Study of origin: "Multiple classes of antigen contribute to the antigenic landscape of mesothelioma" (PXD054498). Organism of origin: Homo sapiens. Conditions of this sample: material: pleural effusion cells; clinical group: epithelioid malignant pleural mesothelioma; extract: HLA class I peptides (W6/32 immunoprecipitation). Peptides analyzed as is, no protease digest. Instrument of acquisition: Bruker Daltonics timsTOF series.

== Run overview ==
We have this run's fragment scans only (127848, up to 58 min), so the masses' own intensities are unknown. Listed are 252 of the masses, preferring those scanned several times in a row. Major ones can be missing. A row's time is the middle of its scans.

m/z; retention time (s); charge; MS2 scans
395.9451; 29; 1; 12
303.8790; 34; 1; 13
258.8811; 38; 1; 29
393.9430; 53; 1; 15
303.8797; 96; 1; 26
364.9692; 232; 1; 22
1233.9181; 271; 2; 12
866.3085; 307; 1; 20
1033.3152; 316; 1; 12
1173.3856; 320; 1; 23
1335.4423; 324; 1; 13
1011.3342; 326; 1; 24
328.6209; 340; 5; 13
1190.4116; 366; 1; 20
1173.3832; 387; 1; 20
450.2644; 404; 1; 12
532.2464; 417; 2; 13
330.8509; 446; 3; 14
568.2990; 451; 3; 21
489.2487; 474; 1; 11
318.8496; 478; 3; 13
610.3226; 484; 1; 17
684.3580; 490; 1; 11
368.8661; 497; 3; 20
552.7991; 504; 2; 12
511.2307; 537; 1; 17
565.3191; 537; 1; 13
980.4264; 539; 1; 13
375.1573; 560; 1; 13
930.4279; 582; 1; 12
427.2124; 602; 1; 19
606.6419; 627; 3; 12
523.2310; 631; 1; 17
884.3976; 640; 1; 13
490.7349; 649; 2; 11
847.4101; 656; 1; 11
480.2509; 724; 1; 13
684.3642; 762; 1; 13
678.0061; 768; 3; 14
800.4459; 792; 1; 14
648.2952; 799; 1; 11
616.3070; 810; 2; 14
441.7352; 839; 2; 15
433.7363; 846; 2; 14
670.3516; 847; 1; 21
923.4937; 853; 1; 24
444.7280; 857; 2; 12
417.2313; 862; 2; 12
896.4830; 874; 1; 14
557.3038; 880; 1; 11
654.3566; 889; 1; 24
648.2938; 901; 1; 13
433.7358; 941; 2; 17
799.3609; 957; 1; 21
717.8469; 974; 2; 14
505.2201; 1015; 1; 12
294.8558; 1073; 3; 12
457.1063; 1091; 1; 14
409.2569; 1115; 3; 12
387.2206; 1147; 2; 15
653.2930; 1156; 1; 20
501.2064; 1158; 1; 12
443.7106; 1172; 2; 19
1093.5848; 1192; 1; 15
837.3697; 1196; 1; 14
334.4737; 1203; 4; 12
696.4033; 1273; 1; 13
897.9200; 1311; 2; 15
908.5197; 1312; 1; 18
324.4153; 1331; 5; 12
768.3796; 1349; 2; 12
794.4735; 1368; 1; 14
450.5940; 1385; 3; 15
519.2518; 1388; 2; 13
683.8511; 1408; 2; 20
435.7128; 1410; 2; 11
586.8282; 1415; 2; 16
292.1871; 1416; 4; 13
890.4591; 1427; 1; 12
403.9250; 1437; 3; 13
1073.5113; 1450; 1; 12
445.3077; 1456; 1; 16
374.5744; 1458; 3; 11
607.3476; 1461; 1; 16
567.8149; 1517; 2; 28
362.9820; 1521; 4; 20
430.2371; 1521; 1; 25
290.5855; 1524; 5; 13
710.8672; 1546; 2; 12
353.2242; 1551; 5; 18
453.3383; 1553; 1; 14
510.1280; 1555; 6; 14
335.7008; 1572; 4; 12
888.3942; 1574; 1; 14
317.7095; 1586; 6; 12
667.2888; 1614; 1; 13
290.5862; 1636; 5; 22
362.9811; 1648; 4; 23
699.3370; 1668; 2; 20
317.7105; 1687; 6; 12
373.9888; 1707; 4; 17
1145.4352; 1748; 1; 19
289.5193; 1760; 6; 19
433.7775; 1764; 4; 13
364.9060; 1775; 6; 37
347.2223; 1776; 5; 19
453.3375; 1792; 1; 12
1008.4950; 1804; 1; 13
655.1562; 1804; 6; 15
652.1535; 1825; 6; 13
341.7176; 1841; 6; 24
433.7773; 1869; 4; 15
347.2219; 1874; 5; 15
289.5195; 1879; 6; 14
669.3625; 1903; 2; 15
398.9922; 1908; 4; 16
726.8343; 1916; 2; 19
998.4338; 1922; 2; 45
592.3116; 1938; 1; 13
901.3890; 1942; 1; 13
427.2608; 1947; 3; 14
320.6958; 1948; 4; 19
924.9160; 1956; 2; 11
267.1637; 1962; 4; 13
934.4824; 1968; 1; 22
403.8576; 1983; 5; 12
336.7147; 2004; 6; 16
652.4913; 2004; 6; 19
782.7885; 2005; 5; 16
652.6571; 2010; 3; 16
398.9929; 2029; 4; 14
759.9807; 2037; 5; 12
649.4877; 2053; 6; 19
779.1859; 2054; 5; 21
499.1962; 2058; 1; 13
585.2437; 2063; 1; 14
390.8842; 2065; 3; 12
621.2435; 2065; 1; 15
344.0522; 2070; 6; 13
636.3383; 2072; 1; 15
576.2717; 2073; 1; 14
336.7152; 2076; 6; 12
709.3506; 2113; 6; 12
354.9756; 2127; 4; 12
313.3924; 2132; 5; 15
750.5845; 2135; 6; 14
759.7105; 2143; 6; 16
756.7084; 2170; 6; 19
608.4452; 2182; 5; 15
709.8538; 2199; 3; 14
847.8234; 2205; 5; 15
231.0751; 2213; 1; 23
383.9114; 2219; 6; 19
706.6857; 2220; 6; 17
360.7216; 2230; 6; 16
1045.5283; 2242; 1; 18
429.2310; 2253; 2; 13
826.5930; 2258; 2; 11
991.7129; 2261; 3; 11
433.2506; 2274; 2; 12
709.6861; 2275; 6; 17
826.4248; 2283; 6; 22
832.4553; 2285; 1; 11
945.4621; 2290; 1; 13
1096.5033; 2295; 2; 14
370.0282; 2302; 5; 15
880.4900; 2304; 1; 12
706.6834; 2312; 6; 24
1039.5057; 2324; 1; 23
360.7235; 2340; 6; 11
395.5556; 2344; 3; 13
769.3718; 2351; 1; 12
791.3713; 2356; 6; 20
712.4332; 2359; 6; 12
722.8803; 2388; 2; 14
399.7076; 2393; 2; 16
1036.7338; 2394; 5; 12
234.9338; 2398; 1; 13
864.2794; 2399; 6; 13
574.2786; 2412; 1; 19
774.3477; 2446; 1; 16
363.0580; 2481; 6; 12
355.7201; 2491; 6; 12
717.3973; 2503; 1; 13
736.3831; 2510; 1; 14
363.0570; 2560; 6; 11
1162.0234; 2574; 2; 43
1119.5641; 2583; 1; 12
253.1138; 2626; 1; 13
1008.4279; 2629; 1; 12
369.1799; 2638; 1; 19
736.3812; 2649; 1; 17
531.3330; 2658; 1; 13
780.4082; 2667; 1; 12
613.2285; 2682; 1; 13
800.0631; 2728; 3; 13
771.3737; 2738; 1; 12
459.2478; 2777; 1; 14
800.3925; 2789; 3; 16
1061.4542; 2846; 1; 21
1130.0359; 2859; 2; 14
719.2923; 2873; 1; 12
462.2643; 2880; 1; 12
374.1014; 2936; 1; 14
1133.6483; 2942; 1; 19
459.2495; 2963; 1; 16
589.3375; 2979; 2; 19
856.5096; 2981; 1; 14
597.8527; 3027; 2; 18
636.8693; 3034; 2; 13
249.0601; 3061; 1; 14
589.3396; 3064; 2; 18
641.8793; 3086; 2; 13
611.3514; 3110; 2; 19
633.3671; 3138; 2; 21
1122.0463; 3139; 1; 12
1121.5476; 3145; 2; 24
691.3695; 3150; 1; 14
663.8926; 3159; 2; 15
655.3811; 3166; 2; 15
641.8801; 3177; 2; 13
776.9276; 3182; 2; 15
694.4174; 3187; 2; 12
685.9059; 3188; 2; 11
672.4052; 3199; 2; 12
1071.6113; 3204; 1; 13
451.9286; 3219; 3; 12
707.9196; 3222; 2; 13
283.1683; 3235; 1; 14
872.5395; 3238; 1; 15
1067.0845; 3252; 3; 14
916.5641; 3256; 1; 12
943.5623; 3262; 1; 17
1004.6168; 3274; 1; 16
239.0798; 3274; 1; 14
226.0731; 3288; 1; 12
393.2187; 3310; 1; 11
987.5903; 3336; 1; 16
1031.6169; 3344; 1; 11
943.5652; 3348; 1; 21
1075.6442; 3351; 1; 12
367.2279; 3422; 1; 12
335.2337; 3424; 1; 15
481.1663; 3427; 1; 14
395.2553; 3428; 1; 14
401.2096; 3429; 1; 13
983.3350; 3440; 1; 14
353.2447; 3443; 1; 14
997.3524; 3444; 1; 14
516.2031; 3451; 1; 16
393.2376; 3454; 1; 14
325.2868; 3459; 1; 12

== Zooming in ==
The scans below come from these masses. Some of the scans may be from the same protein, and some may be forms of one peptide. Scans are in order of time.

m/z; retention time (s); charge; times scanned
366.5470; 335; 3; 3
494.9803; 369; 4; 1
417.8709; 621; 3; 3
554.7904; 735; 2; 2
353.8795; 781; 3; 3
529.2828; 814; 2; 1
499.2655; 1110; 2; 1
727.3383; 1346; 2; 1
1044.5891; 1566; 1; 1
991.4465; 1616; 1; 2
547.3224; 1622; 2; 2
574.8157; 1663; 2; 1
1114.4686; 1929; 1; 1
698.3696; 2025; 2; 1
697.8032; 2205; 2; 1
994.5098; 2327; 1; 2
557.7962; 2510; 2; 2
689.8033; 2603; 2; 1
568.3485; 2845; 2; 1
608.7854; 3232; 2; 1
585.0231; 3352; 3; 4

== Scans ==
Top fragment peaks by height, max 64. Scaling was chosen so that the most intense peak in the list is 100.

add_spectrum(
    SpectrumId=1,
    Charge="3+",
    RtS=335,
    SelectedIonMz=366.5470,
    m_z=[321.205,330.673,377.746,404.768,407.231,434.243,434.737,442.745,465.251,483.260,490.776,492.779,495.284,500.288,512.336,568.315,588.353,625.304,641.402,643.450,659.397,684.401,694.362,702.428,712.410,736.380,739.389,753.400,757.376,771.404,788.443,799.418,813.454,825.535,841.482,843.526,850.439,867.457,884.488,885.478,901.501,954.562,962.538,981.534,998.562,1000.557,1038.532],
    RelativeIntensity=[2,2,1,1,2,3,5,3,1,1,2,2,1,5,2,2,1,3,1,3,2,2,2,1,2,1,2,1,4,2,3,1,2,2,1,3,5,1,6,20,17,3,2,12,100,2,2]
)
Candidate: no reliable match

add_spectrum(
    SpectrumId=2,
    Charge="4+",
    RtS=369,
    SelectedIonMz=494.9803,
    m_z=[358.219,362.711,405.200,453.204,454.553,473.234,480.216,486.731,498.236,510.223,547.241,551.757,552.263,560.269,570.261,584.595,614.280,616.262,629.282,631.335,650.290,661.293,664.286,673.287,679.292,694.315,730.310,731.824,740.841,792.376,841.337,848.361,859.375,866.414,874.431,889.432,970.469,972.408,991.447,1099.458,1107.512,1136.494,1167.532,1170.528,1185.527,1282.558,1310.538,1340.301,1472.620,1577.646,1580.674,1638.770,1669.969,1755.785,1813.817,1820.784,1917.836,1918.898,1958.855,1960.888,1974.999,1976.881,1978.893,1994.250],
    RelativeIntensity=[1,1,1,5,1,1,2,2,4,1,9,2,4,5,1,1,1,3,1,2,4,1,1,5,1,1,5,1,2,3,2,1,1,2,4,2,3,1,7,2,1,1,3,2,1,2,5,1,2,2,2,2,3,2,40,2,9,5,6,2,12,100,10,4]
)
Candidate: RSRDYNGRNQGGYDRY (confidence 0.99)
Source protein: RNA-binding protein 3 (RBM3, P98179)
Marked peaks: [(453.20, "y3+"), (454.55, "b12+++"), (498.24, "b4-NH3+"), (547.24, "b14+++"), (551.76, "b9-NH3++"), (560.27, "b9++"), (616.26, "y4+"), (650.29, "y11++"), (661.29, "b5-NH3+"), (673.29, "y5+"), (730.31, "y6+"), (731.82, "y12++"), (792.38, "b6+"), (841.34, "y7-NH3+"), (972.41, "y8+"), (1167.53, "y10-H2O+"), (1185.53, "y10+"), (1282.56, "y11-NH3+"), (1577.65, "y13+"), (1820.78, "y15+"), (1976.88, "p+")]

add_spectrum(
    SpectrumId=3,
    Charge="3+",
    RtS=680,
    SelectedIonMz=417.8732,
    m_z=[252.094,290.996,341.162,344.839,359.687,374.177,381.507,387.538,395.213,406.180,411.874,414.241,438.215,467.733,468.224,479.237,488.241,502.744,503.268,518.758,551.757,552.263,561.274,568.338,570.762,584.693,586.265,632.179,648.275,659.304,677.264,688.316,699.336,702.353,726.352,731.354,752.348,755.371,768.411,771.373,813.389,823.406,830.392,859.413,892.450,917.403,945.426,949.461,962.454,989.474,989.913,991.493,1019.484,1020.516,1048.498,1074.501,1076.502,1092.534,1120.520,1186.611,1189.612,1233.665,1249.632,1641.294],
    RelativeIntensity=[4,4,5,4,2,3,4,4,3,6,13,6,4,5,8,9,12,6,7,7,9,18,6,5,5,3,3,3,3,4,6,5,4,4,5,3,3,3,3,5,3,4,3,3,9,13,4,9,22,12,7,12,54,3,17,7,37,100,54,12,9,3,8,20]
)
Candidate: DFQRDGRSGTI (confidence 0.50)
Marked peaks: [(411.87, "p-H2O+++"), (438.22, "b7++"), (551.76, "b10-H2O++"), (552.26, "b10-NH3++"), (688.32, "y7-NH3+"), (945.43, "b8-NH3+"), (962.45, "b8+"), (991.49, "a9+"), (1019.48, "b9+"), (1092.53, "a10+"), (1120.52, "b10+")]

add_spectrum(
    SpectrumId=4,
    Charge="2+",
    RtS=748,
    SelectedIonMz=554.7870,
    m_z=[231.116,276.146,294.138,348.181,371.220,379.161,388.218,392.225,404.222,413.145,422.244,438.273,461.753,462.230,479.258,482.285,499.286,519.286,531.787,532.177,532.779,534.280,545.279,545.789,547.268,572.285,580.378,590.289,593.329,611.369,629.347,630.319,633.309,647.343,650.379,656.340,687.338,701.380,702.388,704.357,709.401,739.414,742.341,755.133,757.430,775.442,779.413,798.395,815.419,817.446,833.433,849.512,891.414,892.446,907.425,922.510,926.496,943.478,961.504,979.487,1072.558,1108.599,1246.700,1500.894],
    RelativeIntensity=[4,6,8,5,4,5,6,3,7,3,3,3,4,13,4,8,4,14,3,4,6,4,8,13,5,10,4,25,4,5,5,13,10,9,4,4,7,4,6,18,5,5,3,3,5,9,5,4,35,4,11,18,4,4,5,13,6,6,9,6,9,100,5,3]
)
Candidate: GEFKQPKQF (confidence 0.99)
Source protein: Enhancer of polycomb homolog 2 (EPC2, Q52LR7)
Marked peaks: [(294.14, "y2+"), (388.22, "y6++"), (404.22, "y3-H2O+"), (422.24, "y3+"), (461.75, "y7++"), (462.23, "b4+"), (519.29, "y4+"), (545.79, "p-H2O++"), (572.29, "b5-H2O+"), (590.29, "b5+"), (630.32, "y5-NH3+"), (647.34, "y5+"), (687.34, "b6+"), (775.44, "y6+"), (798.40, "b7-NH3+"), (815.42, "b7+"), (922.51, "y7+"), (926.50, "b8-NH3+"), (943.48, "b8+")]

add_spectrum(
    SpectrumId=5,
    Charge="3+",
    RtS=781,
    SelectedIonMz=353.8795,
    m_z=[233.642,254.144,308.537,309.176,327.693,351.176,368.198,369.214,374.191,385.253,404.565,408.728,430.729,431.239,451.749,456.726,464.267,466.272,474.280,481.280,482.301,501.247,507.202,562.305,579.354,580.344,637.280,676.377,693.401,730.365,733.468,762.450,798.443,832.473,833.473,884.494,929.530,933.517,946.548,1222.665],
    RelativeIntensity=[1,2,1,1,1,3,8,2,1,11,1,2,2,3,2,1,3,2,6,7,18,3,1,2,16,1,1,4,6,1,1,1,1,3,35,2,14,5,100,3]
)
Candidate: IPRNPPPRL (confidence 0.99)
Source protein: Misshapen-like kinase 1 (MINK1, Q8N4C8) (or a close relative)
Marked peaks: [(368.20, "internal PRN"), (385.25, "y3+"), (464.27, "b4-NH3+"), (481.28, "b4+"), (482.30, "y4+"), (562.31, "internal PRNPP"), (579.35, "y5+"), (676.38, "y6-NH3+"), (693.40, "y6+"), (832.47, "y7-NH3+"), (929.53, "y8-NH3+"), (946.55, "y8+")]

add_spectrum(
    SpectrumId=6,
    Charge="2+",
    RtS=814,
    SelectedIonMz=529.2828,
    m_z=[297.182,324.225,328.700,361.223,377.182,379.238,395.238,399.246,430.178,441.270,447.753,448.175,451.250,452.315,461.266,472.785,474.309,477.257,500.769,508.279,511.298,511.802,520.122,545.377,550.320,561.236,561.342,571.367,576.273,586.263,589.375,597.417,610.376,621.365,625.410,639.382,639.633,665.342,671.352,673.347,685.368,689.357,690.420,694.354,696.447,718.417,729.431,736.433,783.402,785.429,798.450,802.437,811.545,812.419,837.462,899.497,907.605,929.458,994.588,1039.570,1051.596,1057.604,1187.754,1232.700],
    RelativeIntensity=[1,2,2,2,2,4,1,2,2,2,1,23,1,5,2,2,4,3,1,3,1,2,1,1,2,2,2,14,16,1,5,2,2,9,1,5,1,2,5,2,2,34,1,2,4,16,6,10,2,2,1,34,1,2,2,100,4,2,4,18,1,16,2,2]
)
Candidate: GTPLLKHEY (confidence 0.99)
Source protein: Intraflagellar transport protein 140 homolog (IFT140, Q96RY7)
Marked peaks: [(297.18, "b6-NH3++"), (324.23, "internal PLL"), (379.24, "internal LKH"), (430.18, "y3-H2O+"), (448.18, "y3+"), (452.32, "internal PLLK"), (500.77, "y8++"), (508.28, "internal LKHE"), (576.27, "y4+"), (589.38, "internal PLLKH"), (610.38, "b6+"), (671.35, "y5-H2O+"), (689.36, "y5+"), (718.42, "internal PLLKHE"), (729.43, "b7-H2O+"), (785.43, "y6-NH3+"), (802.44, "y6+"), (899.50, "y7+")]

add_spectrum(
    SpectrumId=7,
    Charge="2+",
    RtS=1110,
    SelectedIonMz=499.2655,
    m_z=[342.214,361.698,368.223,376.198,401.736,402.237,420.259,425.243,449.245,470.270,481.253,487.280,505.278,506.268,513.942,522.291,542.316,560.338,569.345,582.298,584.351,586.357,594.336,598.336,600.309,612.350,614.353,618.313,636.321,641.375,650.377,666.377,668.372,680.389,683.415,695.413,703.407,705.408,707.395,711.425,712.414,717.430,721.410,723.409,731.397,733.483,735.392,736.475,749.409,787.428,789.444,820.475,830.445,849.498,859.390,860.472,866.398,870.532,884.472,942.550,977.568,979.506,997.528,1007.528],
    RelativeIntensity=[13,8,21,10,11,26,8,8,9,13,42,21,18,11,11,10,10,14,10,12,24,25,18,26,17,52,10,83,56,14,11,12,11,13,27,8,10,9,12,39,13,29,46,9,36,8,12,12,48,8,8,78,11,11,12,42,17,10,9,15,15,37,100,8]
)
Candidate: HPAAKMIVM (confidence 0.85)
Source protein: T-complex protein 1 subunit theta (CCT8, P50990)
Marked peaks: [(368.22, "internal PAAK"), (487.28, "b5-H2O+"), (505.28, "b5+"), (612.35, "internal PAAKMI"), (618.31, "b6-H2O+"), (636.32, "b6+"), (721.41, "a7+"), (731.40, "b7-H2O+"), (749.41, "b7+"), (830.45, "b8-H2O+"), (860.47, "y8+"), (997.53, "p+")]

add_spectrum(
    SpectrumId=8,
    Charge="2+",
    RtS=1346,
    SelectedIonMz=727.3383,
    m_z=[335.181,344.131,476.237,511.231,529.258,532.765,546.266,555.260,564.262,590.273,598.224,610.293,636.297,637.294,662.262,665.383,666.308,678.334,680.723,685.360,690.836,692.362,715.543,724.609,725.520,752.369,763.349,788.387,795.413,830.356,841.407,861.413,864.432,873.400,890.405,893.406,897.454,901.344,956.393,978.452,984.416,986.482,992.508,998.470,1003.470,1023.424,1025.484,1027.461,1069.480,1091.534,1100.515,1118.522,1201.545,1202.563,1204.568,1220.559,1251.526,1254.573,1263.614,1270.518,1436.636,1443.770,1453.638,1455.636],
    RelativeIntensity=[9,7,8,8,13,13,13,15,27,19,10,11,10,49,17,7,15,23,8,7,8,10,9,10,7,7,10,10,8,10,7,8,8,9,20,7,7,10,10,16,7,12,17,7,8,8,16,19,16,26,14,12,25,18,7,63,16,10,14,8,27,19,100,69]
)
Candidate: SFTDLKDGNLEAGS (confidence 0.99)
Source protein: N-acetylneuraminate lyase (NPL, Q9BXD5)
Marked peaks: [(476.24, "y5+"), (546.27, "b10++"), (564.26, "b5+"), (590.27, "y6+"), (610.29, "y12++"), (637.29, "b12-H2O++"), (666.31, "b13-NH3++"), (692.36, "b6+"), (864.43, "b8+"), (873.40, "y9-NH3+"), (890.41, "y9+"), (978.45, "b9+"), (986.48, "y10-NH3+"), (1003.47, "y10+"), (1091.53, "b10+"), (1100.52, "y11-H2O+"), (1118.52, "y11+"), (1201.55, "y12-H2O+"), (1202.56, "b11-H2O+"), (1220.56, "b11+")]

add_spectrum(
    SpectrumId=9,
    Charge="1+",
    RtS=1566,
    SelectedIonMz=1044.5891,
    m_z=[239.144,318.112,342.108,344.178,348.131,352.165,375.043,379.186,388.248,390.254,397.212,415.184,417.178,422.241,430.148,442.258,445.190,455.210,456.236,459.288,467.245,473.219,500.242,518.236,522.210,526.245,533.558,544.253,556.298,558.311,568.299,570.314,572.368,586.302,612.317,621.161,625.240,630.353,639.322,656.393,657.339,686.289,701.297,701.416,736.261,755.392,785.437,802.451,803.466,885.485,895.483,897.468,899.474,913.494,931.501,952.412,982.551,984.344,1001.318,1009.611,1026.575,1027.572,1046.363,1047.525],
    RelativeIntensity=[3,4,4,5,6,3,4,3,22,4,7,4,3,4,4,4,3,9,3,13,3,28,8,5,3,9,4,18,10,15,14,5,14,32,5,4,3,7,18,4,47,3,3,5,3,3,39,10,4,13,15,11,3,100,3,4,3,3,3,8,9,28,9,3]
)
Candidate: TEIELAKQI (confidence 0.99)
Source protein: T-complex protein 1 subunit theta (CCT8, P50990)
Marked peaks: [(344.18, "b3+"), (388.25, "y3+"), (442.26, "y4-NH3+"), (455.21, "b4-H2O+"), (459.29, "y4+"), (473.22, "b4+"), (558.31, "a5+"), (568.30, "b5-H2O+"), (572.37, "y5+"), (586.30, "b5+"), (639.32, "b6-H2O+"), (657.34, "b6+"), (701.42, "y6+"), (785.44, "b7+"), (885.49, "a8+"), (895.48, "b8-H2O+"), (913.49, "b8+"), (1026.58, "p-H2O+"), (1027.57, "p-NH3+")]

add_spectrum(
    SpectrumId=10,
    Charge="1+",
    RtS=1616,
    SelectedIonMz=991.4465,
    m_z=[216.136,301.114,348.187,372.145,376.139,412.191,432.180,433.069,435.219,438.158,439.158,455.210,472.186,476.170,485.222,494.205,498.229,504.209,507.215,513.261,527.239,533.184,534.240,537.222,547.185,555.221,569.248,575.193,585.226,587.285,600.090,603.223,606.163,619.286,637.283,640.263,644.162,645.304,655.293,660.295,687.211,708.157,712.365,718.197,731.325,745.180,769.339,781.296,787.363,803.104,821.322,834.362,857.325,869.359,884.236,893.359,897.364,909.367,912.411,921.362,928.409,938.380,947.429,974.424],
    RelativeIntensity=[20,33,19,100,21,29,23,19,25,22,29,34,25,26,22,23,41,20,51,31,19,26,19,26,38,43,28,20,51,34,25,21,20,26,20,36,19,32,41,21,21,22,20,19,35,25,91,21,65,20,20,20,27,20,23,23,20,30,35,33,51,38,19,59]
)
Candidate: NEGALTSNW (confidence 0.99)
Source protein: CREB3 regulatory factor (CREBRF, Q8IUR6)
Marked peaks: [(301.11, "b3+"), (372.15, "b4+"), (485.22, "b5+"), (507.22, "y4+"), (569.25, "b6-NH3+"), (655.29, "b7-H2O+"), (731.33, "y7-NH3+"), (769.34, "b8-H2O+"), (787.36, "b8+"), (974.42, "p-NH3+")]

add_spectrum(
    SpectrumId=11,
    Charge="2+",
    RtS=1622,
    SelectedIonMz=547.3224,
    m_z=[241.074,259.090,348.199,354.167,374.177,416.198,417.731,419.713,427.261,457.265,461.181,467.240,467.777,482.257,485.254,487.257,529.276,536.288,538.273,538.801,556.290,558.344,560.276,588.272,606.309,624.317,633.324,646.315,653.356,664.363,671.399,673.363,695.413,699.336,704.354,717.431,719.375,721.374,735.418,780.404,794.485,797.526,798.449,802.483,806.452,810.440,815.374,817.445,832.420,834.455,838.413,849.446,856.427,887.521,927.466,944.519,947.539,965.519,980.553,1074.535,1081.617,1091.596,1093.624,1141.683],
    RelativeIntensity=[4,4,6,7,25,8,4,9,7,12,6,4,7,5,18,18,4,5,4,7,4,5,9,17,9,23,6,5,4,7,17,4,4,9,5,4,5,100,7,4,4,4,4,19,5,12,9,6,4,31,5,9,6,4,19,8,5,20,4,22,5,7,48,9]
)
Candidate: unknown
Several fragments fit a peptide of similar m/z: EELPHIHAF (2+), giving b2+ 259.09, y3+ 374.18, y5+ 624.32, b6+ 719.38, y6+ 721.37, y7+ 834.46, b7+ 856.43, b8+ 927.47

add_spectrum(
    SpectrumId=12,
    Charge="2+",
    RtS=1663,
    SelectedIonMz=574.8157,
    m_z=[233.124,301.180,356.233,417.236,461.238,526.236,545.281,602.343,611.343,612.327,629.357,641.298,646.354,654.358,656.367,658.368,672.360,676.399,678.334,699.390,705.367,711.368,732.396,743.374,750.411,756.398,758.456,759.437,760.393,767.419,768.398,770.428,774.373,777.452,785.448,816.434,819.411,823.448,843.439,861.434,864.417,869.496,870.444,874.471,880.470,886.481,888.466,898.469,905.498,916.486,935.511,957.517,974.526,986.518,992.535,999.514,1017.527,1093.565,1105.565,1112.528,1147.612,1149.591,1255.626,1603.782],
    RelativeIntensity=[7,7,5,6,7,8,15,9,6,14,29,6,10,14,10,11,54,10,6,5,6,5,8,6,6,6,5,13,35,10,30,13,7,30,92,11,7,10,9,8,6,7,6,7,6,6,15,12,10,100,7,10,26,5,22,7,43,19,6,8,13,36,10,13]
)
Candidate: GVSQTKAIMTL (confidence 0.99)
Source protein: N-acetylneuraminate lyase (NPL, Q9BXD5)
Marked peaks: [(301.18, "internal TKA"), (654.36, "b7-H2O+"), (672.36, "b7+"), (676.40, "y6+"), (759.44, "y7-H2O+"), (767.42, "b8-H2O+"), (777.45, "y7+"), (785.45, "b8+"), (888.47, "y8-NH3+"), (898.47, "b9-H2O+"), (905.50, "y8+"), (916.49, "b9+"), (974.53, "y9-H2O+"), (992.54, "y9+"), (999.51, "b10-H2O+"), (1017.53, "b10+")]

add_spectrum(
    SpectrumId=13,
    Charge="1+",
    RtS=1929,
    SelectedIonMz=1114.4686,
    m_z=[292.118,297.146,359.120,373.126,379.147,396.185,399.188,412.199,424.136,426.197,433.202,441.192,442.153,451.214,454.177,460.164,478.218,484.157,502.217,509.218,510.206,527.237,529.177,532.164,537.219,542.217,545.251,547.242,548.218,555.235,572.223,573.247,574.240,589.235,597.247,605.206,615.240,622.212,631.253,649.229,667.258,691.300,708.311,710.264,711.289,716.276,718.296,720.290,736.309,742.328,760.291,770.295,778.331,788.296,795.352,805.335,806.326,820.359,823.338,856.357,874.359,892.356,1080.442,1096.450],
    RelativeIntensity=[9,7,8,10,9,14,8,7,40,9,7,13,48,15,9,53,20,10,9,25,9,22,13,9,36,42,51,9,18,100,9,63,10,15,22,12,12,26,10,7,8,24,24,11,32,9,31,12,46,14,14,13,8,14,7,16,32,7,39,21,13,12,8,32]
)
Candidate: EENSIYSSW (confidence 0.99)
Source protein: Docking protein 3 (DOK3, Q7L591)
Marked peaks: [(292.12, "y2+"), (373.13, "b3+"), (379.15, "y3+"), (442.15, "b4-H2O+"), (451.21, "internal SIYS"), (460.16, "b4+"), (478.22, "internal NSIY"), (542.22, "y4+"), (545.25, "a5+"), (555.24, "b5-H2O+"), (573.25, "b5+"), (708.31, "a6+"), (718.30, "b6-H2O+"), (736.31, "b6+"), (742.33, "y6+"), (805.34, "b7-H2O+"), (806.33, "b7-NH3+"), (823.34, "b7+"), (856.36, "y7+"), (892.36, "b8-H2O+"), (1096.45, "p-H2O+")]

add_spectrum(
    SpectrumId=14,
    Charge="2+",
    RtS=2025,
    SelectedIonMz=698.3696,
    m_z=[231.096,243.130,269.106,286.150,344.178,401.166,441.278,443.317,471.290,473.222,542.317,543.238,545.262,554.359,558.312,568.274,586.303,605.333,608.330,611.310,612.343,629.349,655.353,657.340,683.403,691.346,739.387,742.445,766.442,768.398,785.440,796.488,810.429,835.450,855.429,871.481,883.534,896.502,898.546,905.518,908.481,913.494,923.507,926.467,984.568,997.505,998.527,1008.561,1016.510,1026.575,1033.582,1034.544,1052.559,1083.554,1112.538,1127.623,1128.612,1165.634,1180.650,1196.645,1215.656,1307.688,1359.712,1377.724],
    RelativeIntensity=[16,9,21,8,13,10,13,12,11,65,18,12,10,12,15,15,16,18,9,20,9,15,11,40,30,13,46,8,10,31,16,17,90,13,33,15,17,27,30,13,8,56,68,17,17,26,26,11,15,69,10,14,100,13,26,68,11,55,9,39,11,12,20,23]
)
Relative to scan 9, the neutral mass is about 351.14 Da heavier. The peaks in common include that scan's b3+, b4+, b5+, b6+, b7+ and b8+. Moved by the same mass: scan 9's y3+ to 739.39 (y6+ here), y4+ to 810.43 (y7+ here), y5+ to 923.51 (y8+ here), y6+ to 1052.56 (y9+ here).
Candidate: TEIELAKQITSY (confidence 0.99)
Source protein: T-complex protein 1 subunit theta (CCT8, P50990)
Marked peaks: [(231.10, "b2+"), (243.13, "internal EI"), (269.11, "y2+"), (344.18, "b3+"), (441.28, "internal LAKQ"), (471.29, "internal KQIT"), (473.22, "b4+"), (558.31, "a5+"), (586.30, "b5+"), (629.35, "a6+"), (657.34, "b6+"), (739.39, "y6+"), (768.40, "b7-NH3+"), (785.44, "b7+"), (810.43, "y7+"), (913.49, "b8+"), (923.51, "y8+"), (1008.56, "b9-H2O+"), (1026.58, "b9+"), (1034.54, "y9-H2O+"), (1052.56, "y9+"), (1127.62, "b10+"), (1128.61, "b10+ isotope"), (1165.63, "y10+"), (1196.65, "b11-H2O+")]

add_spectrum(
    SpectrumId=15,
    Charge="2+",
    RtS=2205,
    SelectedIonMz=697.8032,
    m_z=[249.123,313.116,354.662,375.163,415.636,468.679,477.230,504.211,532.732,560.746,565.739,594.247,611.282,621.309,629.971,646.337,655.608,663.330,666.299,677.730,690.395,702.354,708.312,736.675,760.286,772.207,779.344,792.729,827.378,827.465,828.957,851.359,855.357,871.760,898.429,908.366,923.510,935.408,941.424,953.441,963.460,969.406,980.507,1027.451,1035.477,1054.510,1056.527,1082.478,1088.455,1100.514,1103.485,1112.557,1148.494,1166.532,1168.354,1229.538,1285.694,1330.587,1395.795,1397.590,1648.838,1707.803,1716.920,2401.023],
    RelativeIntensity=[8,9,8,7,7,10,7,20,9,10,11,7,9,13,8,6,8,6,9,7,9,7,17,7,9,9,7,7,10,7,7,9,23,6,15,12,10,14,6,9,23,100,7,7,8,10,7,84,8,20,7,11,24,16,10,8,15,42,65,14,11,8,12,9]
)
Candidate: TEHPENFNLM[Oxidation]F (confidence 0.99)
Source protein: Tetratricopeptide repeat protein 7A (TTC7A, Q9ULT0)
Marked peaks: [(249.12, "y2-CH4SO+"), (313.12, "y2+"), (354.66, "b6++"), (375.16, "internal NLM[Oxidation]"), (532.73, "b9-H2O++"), (594.25, "b5+"), (708.31, "b6+"), (855.36, "b7+"), (963.46, "y8-CH4SO+"), (969.41, "b8+"), (1027.45, "y8+"), (1082.48, "b9+"), (1100.51, "y9-CH4SO+"), (1229.54, "b10+")]

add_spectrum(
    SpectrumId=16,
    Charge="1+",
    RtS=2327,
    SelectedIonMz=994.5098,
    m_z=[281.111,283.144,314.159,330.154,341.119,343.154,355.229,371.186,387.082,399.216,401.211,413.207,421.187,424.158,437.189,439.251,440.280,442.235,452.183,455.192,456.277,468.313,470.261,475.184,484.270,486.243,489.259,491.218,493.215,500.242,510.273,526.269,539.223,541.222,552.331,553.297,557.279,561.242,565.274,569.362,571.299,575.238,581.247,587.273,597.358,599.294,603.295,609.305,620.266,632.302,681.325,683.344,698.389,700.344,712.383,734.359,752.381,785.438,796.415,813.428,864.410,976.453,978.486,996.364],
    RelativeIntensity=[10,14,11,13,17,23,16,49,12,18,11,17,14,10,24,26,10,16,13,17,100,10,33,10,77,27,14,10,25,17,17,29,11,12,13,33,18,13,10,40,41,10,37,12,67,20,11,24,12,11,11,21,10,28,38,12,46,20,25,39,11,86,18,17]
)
Candidate: LEAGILDTY (confidence 0.99)
Source protein: T-complex protein 1 subunit theta (CCT8, P50990)
Marked peaks: [(314.16, "b3+"), (355.23, "internal AGIL"), (371.19, "b4+"), (399.22, "internal GILD"), (456.28, "a5+"), (484.27, "b5+"), (493.22, "y4-H2O+"), (569.36, "a6+"), (597.36, "b6+"), (681.33, "y6+"), (712.38, "b7+"), (734.36, "y7-H2O+"), (752.38, "y7+"), (785.44, "a8+"), (813.43, "b8+"), (976.45, "p-H2O+")]

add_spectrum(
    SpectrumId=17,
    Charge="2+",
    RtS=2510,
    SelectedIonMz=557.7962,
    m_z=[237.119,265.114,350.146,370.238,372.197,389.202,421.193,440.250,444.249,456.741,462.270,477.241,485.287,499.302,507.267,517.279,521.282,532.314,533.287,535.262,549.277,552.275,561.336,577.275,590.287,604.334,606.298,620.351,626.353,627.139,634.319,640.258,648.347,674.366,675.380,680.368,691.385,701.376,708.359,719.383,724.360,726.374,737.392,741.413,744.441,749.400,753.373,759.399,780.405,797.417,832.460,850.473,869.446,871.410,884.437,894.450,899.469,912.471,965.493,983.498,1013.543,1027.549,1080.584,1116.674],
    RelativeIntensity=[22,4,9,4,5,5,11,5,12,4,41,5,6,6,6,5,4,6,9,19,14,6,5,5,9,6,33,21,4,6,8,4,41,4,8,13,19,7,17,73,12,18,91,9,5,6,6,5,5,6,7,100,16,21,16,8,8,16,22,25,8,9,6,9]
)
Candidate: TYLGKYWAI (confidence 0.99)
Source protein: T-complex protein 1 subunit theta (CCT8, P50990)
Marked peaks: [(237.12, "a2+"), (265.11, "b2+"), (350.15, "internal YW"), (389.20, "y3+"), (456.74, "b7++"), (462.27, "internal YLGK"), (507.27, "y8++"), (535.26, "internal GKYW"), (549.28, "p-NH3++"), (552.28, "y4+"), (680.37, "y5+"), (708.36, "b6-H2O+"), (726.37, "b6+"), (737.39, "y6+"), (850.47, "y7+"), (894.45, "b7-H2O+"), (912.47, "b7+"), (965.49, "b8-H2O+"), (983.50, "b8+"), (1013.54, "y8+")]

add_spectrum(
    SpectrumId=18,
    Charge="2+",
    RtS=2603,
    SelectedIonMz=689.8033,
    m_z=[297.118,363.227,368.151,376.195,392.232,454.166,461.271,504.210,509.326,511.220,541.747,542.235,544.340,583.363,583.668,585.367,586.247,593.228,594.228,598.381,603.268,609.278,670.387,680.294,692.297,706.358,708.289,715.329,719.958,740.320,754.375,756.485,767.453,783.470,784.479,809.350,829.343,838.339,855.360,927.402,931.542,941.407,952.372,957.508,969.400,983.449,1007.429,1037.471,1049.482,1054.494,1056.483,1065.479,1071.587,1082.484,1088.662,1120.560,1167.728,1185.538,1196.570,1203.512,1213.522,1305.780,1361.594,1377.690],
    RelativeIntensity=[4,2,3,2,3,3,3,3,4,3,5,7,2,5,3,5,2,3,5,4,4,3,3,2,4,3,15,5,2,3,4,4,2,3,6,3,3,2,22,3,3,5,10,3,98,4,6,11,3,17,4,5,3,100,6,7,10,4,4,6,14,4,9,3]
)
Against scan 15, this peptide measures about 16.00 Da lighter. The peaks in common include scan 15's b7+, b8+ and b9+. Moved by the same mass: scan 15's b10+ to 1213.52.
Candidate: TEHPENFNLMF (confidence 0.99)
Source protein: Tetratricopeptide repeat protein 7A (TTC7A, Q9ULT0)
Marked peaks: [(368.15, "b3+"), (541.75, "b9++"), (680.29, "a6+"), (708.29, "b6+"), (715.33, "internal PENFNL"), (838.34, "b7-NH3+"), (855.36, "b7+"), (941.41, "a8+"), (952.37, "b8-NH3+"), (969.40, "b8+"), (1054.49, "a9+"), (1082.48, "b9+"), (1185.54, "a10+"), (1213.52, "b10+")]

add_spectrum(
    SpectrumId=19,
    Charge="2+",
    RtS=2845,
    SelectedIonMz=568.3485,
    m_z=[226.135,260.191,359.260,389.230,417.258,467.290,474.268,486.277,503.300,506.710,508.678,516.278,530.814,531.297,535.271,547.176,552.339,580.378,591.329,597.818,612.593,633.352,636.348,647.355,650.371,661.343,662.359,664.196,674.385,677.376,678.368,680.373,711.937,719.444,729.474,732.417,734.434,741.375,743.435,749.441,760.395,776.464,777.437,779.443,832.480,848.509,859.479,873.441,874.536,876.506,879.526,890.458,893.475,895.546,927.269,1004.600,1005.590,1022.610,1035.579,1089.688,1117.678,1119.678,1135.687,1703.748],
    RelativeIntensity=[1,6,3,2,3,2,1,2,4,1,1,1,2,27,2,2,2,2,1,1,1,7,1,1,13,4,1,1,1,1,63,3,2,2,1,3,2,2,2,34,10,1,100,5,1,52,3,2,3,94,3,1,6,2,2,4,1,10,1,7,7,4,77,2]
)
Candidate: RFINFVVKL (confidence 0.99)
Source protein: N-acetylneuraminate lyase (NPL, Q9BXD5)
Marked peaks: [(260.19, "y2+"), (359.26, "y3+"), (389.23, "b6++"), (417.26, "b3+"), (474.27, "internal INFV"), (503.30, "a4+"), (531.30, "b4+"), (650.37, "a5+"), (661.34, "b5-NH3+"), (678.37, "b5+"), (719.44, "y6+"), (749.44, "a6+"), (760.40, "b6-NH3+"), (777.44, "b6+"), (848.51, "a7+"), (859.48, "b7-NH3+"), (876.51, "b7+"), (1004.60, "b8+"), (1005.59, "b8+ isotope"), (1135.69, "p+")]

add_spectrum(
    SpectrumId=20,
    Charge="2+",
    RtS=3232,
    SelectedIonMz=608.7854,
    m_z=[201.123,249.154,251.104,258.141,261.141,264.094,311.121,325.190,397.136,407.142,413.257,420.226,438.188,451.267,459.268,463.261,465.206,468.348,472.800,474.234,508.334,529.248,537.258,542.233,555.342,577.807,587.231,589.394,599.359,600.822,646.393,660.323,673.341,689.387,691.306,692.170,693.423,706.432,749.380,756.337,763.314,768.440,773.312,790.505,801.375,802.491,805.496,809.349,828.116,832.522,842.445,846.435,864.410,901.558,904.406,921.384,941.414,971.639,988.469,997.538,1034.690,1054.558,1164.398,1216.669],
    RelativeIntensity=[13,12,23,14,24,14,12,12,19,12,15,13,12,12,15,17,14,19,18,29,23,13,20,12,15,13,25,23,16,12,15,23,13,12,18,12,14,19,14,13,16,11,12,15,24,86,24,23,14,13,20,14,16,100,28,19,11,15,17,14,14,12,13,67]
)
Candidate: no peptide assigned

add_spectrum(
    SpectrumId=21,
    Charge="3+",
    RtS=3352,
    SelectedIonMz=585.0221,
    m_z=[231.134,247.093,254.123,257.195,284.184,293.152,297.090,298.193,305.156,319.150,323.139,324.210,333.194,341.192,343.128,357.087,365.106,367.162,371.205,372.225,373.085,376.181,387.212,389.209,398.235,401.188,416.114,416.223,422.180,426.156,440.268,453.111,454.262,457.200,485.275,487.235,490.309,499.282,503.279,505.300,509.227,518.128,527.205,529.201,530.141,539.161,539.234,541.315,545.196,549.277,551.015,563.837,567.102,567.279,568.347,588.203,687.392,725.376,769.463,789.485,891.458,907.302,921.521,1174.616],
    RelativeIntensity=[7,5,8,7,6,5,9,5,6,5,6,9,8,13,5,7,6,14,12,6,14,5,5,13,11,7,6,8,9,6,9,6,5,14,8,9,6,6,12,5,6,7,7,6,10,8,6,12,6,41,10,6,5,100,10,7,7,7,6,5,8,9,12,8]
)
Candidate: unknown

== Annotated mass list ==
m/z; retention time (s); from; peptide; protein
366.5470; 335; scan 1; unlabelled; -
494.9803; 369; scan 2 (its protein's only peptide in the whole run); RSRDYNGRNQGGYDRY; RBM3 (rests on one peptide)
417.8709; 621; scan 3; DFQRDGRSGTI (uncertain); -
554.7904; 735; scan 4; GEFKQPKQF; EPC2
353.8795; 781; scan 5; IPRNPPPRL; MINK1 (or a close relative)
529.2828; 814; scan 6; GTPLLKHEY; IFT140
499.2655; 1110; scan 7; HPAAKMIVM; CCT8
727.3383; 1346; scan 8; SFTDLKDGNLEAGS; NPL
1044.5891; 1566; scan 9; TEIELAKQI; CCT8
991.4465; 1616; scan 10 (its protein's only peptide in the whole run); NEGALTSNW; CREBRF (rests on one peptide)
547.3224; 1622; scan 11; unlabelled; -
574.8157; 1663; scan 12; GVSQTKAIMTL; NPL
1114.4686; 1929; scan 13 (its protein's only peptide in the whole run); EENSIYSSW; DOK3 (rests on one peptide)
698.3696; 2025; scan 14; TEIELAKQITSY; CCT8
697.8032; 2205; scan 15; TEHPENFNLM[Oxidation]F; TTC7A
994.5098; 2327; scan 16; LEAGILDTY; CCT8
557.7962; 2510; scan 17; TYLGKYWAI; CCT8
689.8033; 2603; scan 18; TEHPENFNLMF; TTC7A
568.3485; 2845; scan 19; RFINFVVKL; NPL
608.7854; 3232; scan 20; unlabelled; -
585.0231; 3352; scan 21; unlabelled; -

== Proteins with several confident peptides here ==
- Scans 7, 9, 14, 16 and 17: 5 peptides of T-complex protein 1 subunit theta (CCT8, P50990). These scans cover residues 80-88, 415-426 and 493-508 of its 548 residues.
- Scans 8, 12 and 19: 3 peptides of N-acetylneuraminate lyase (NPL, Q9BXD5). These scans cover residues 251-259, 262-272 and 307-320 of its 320 residues.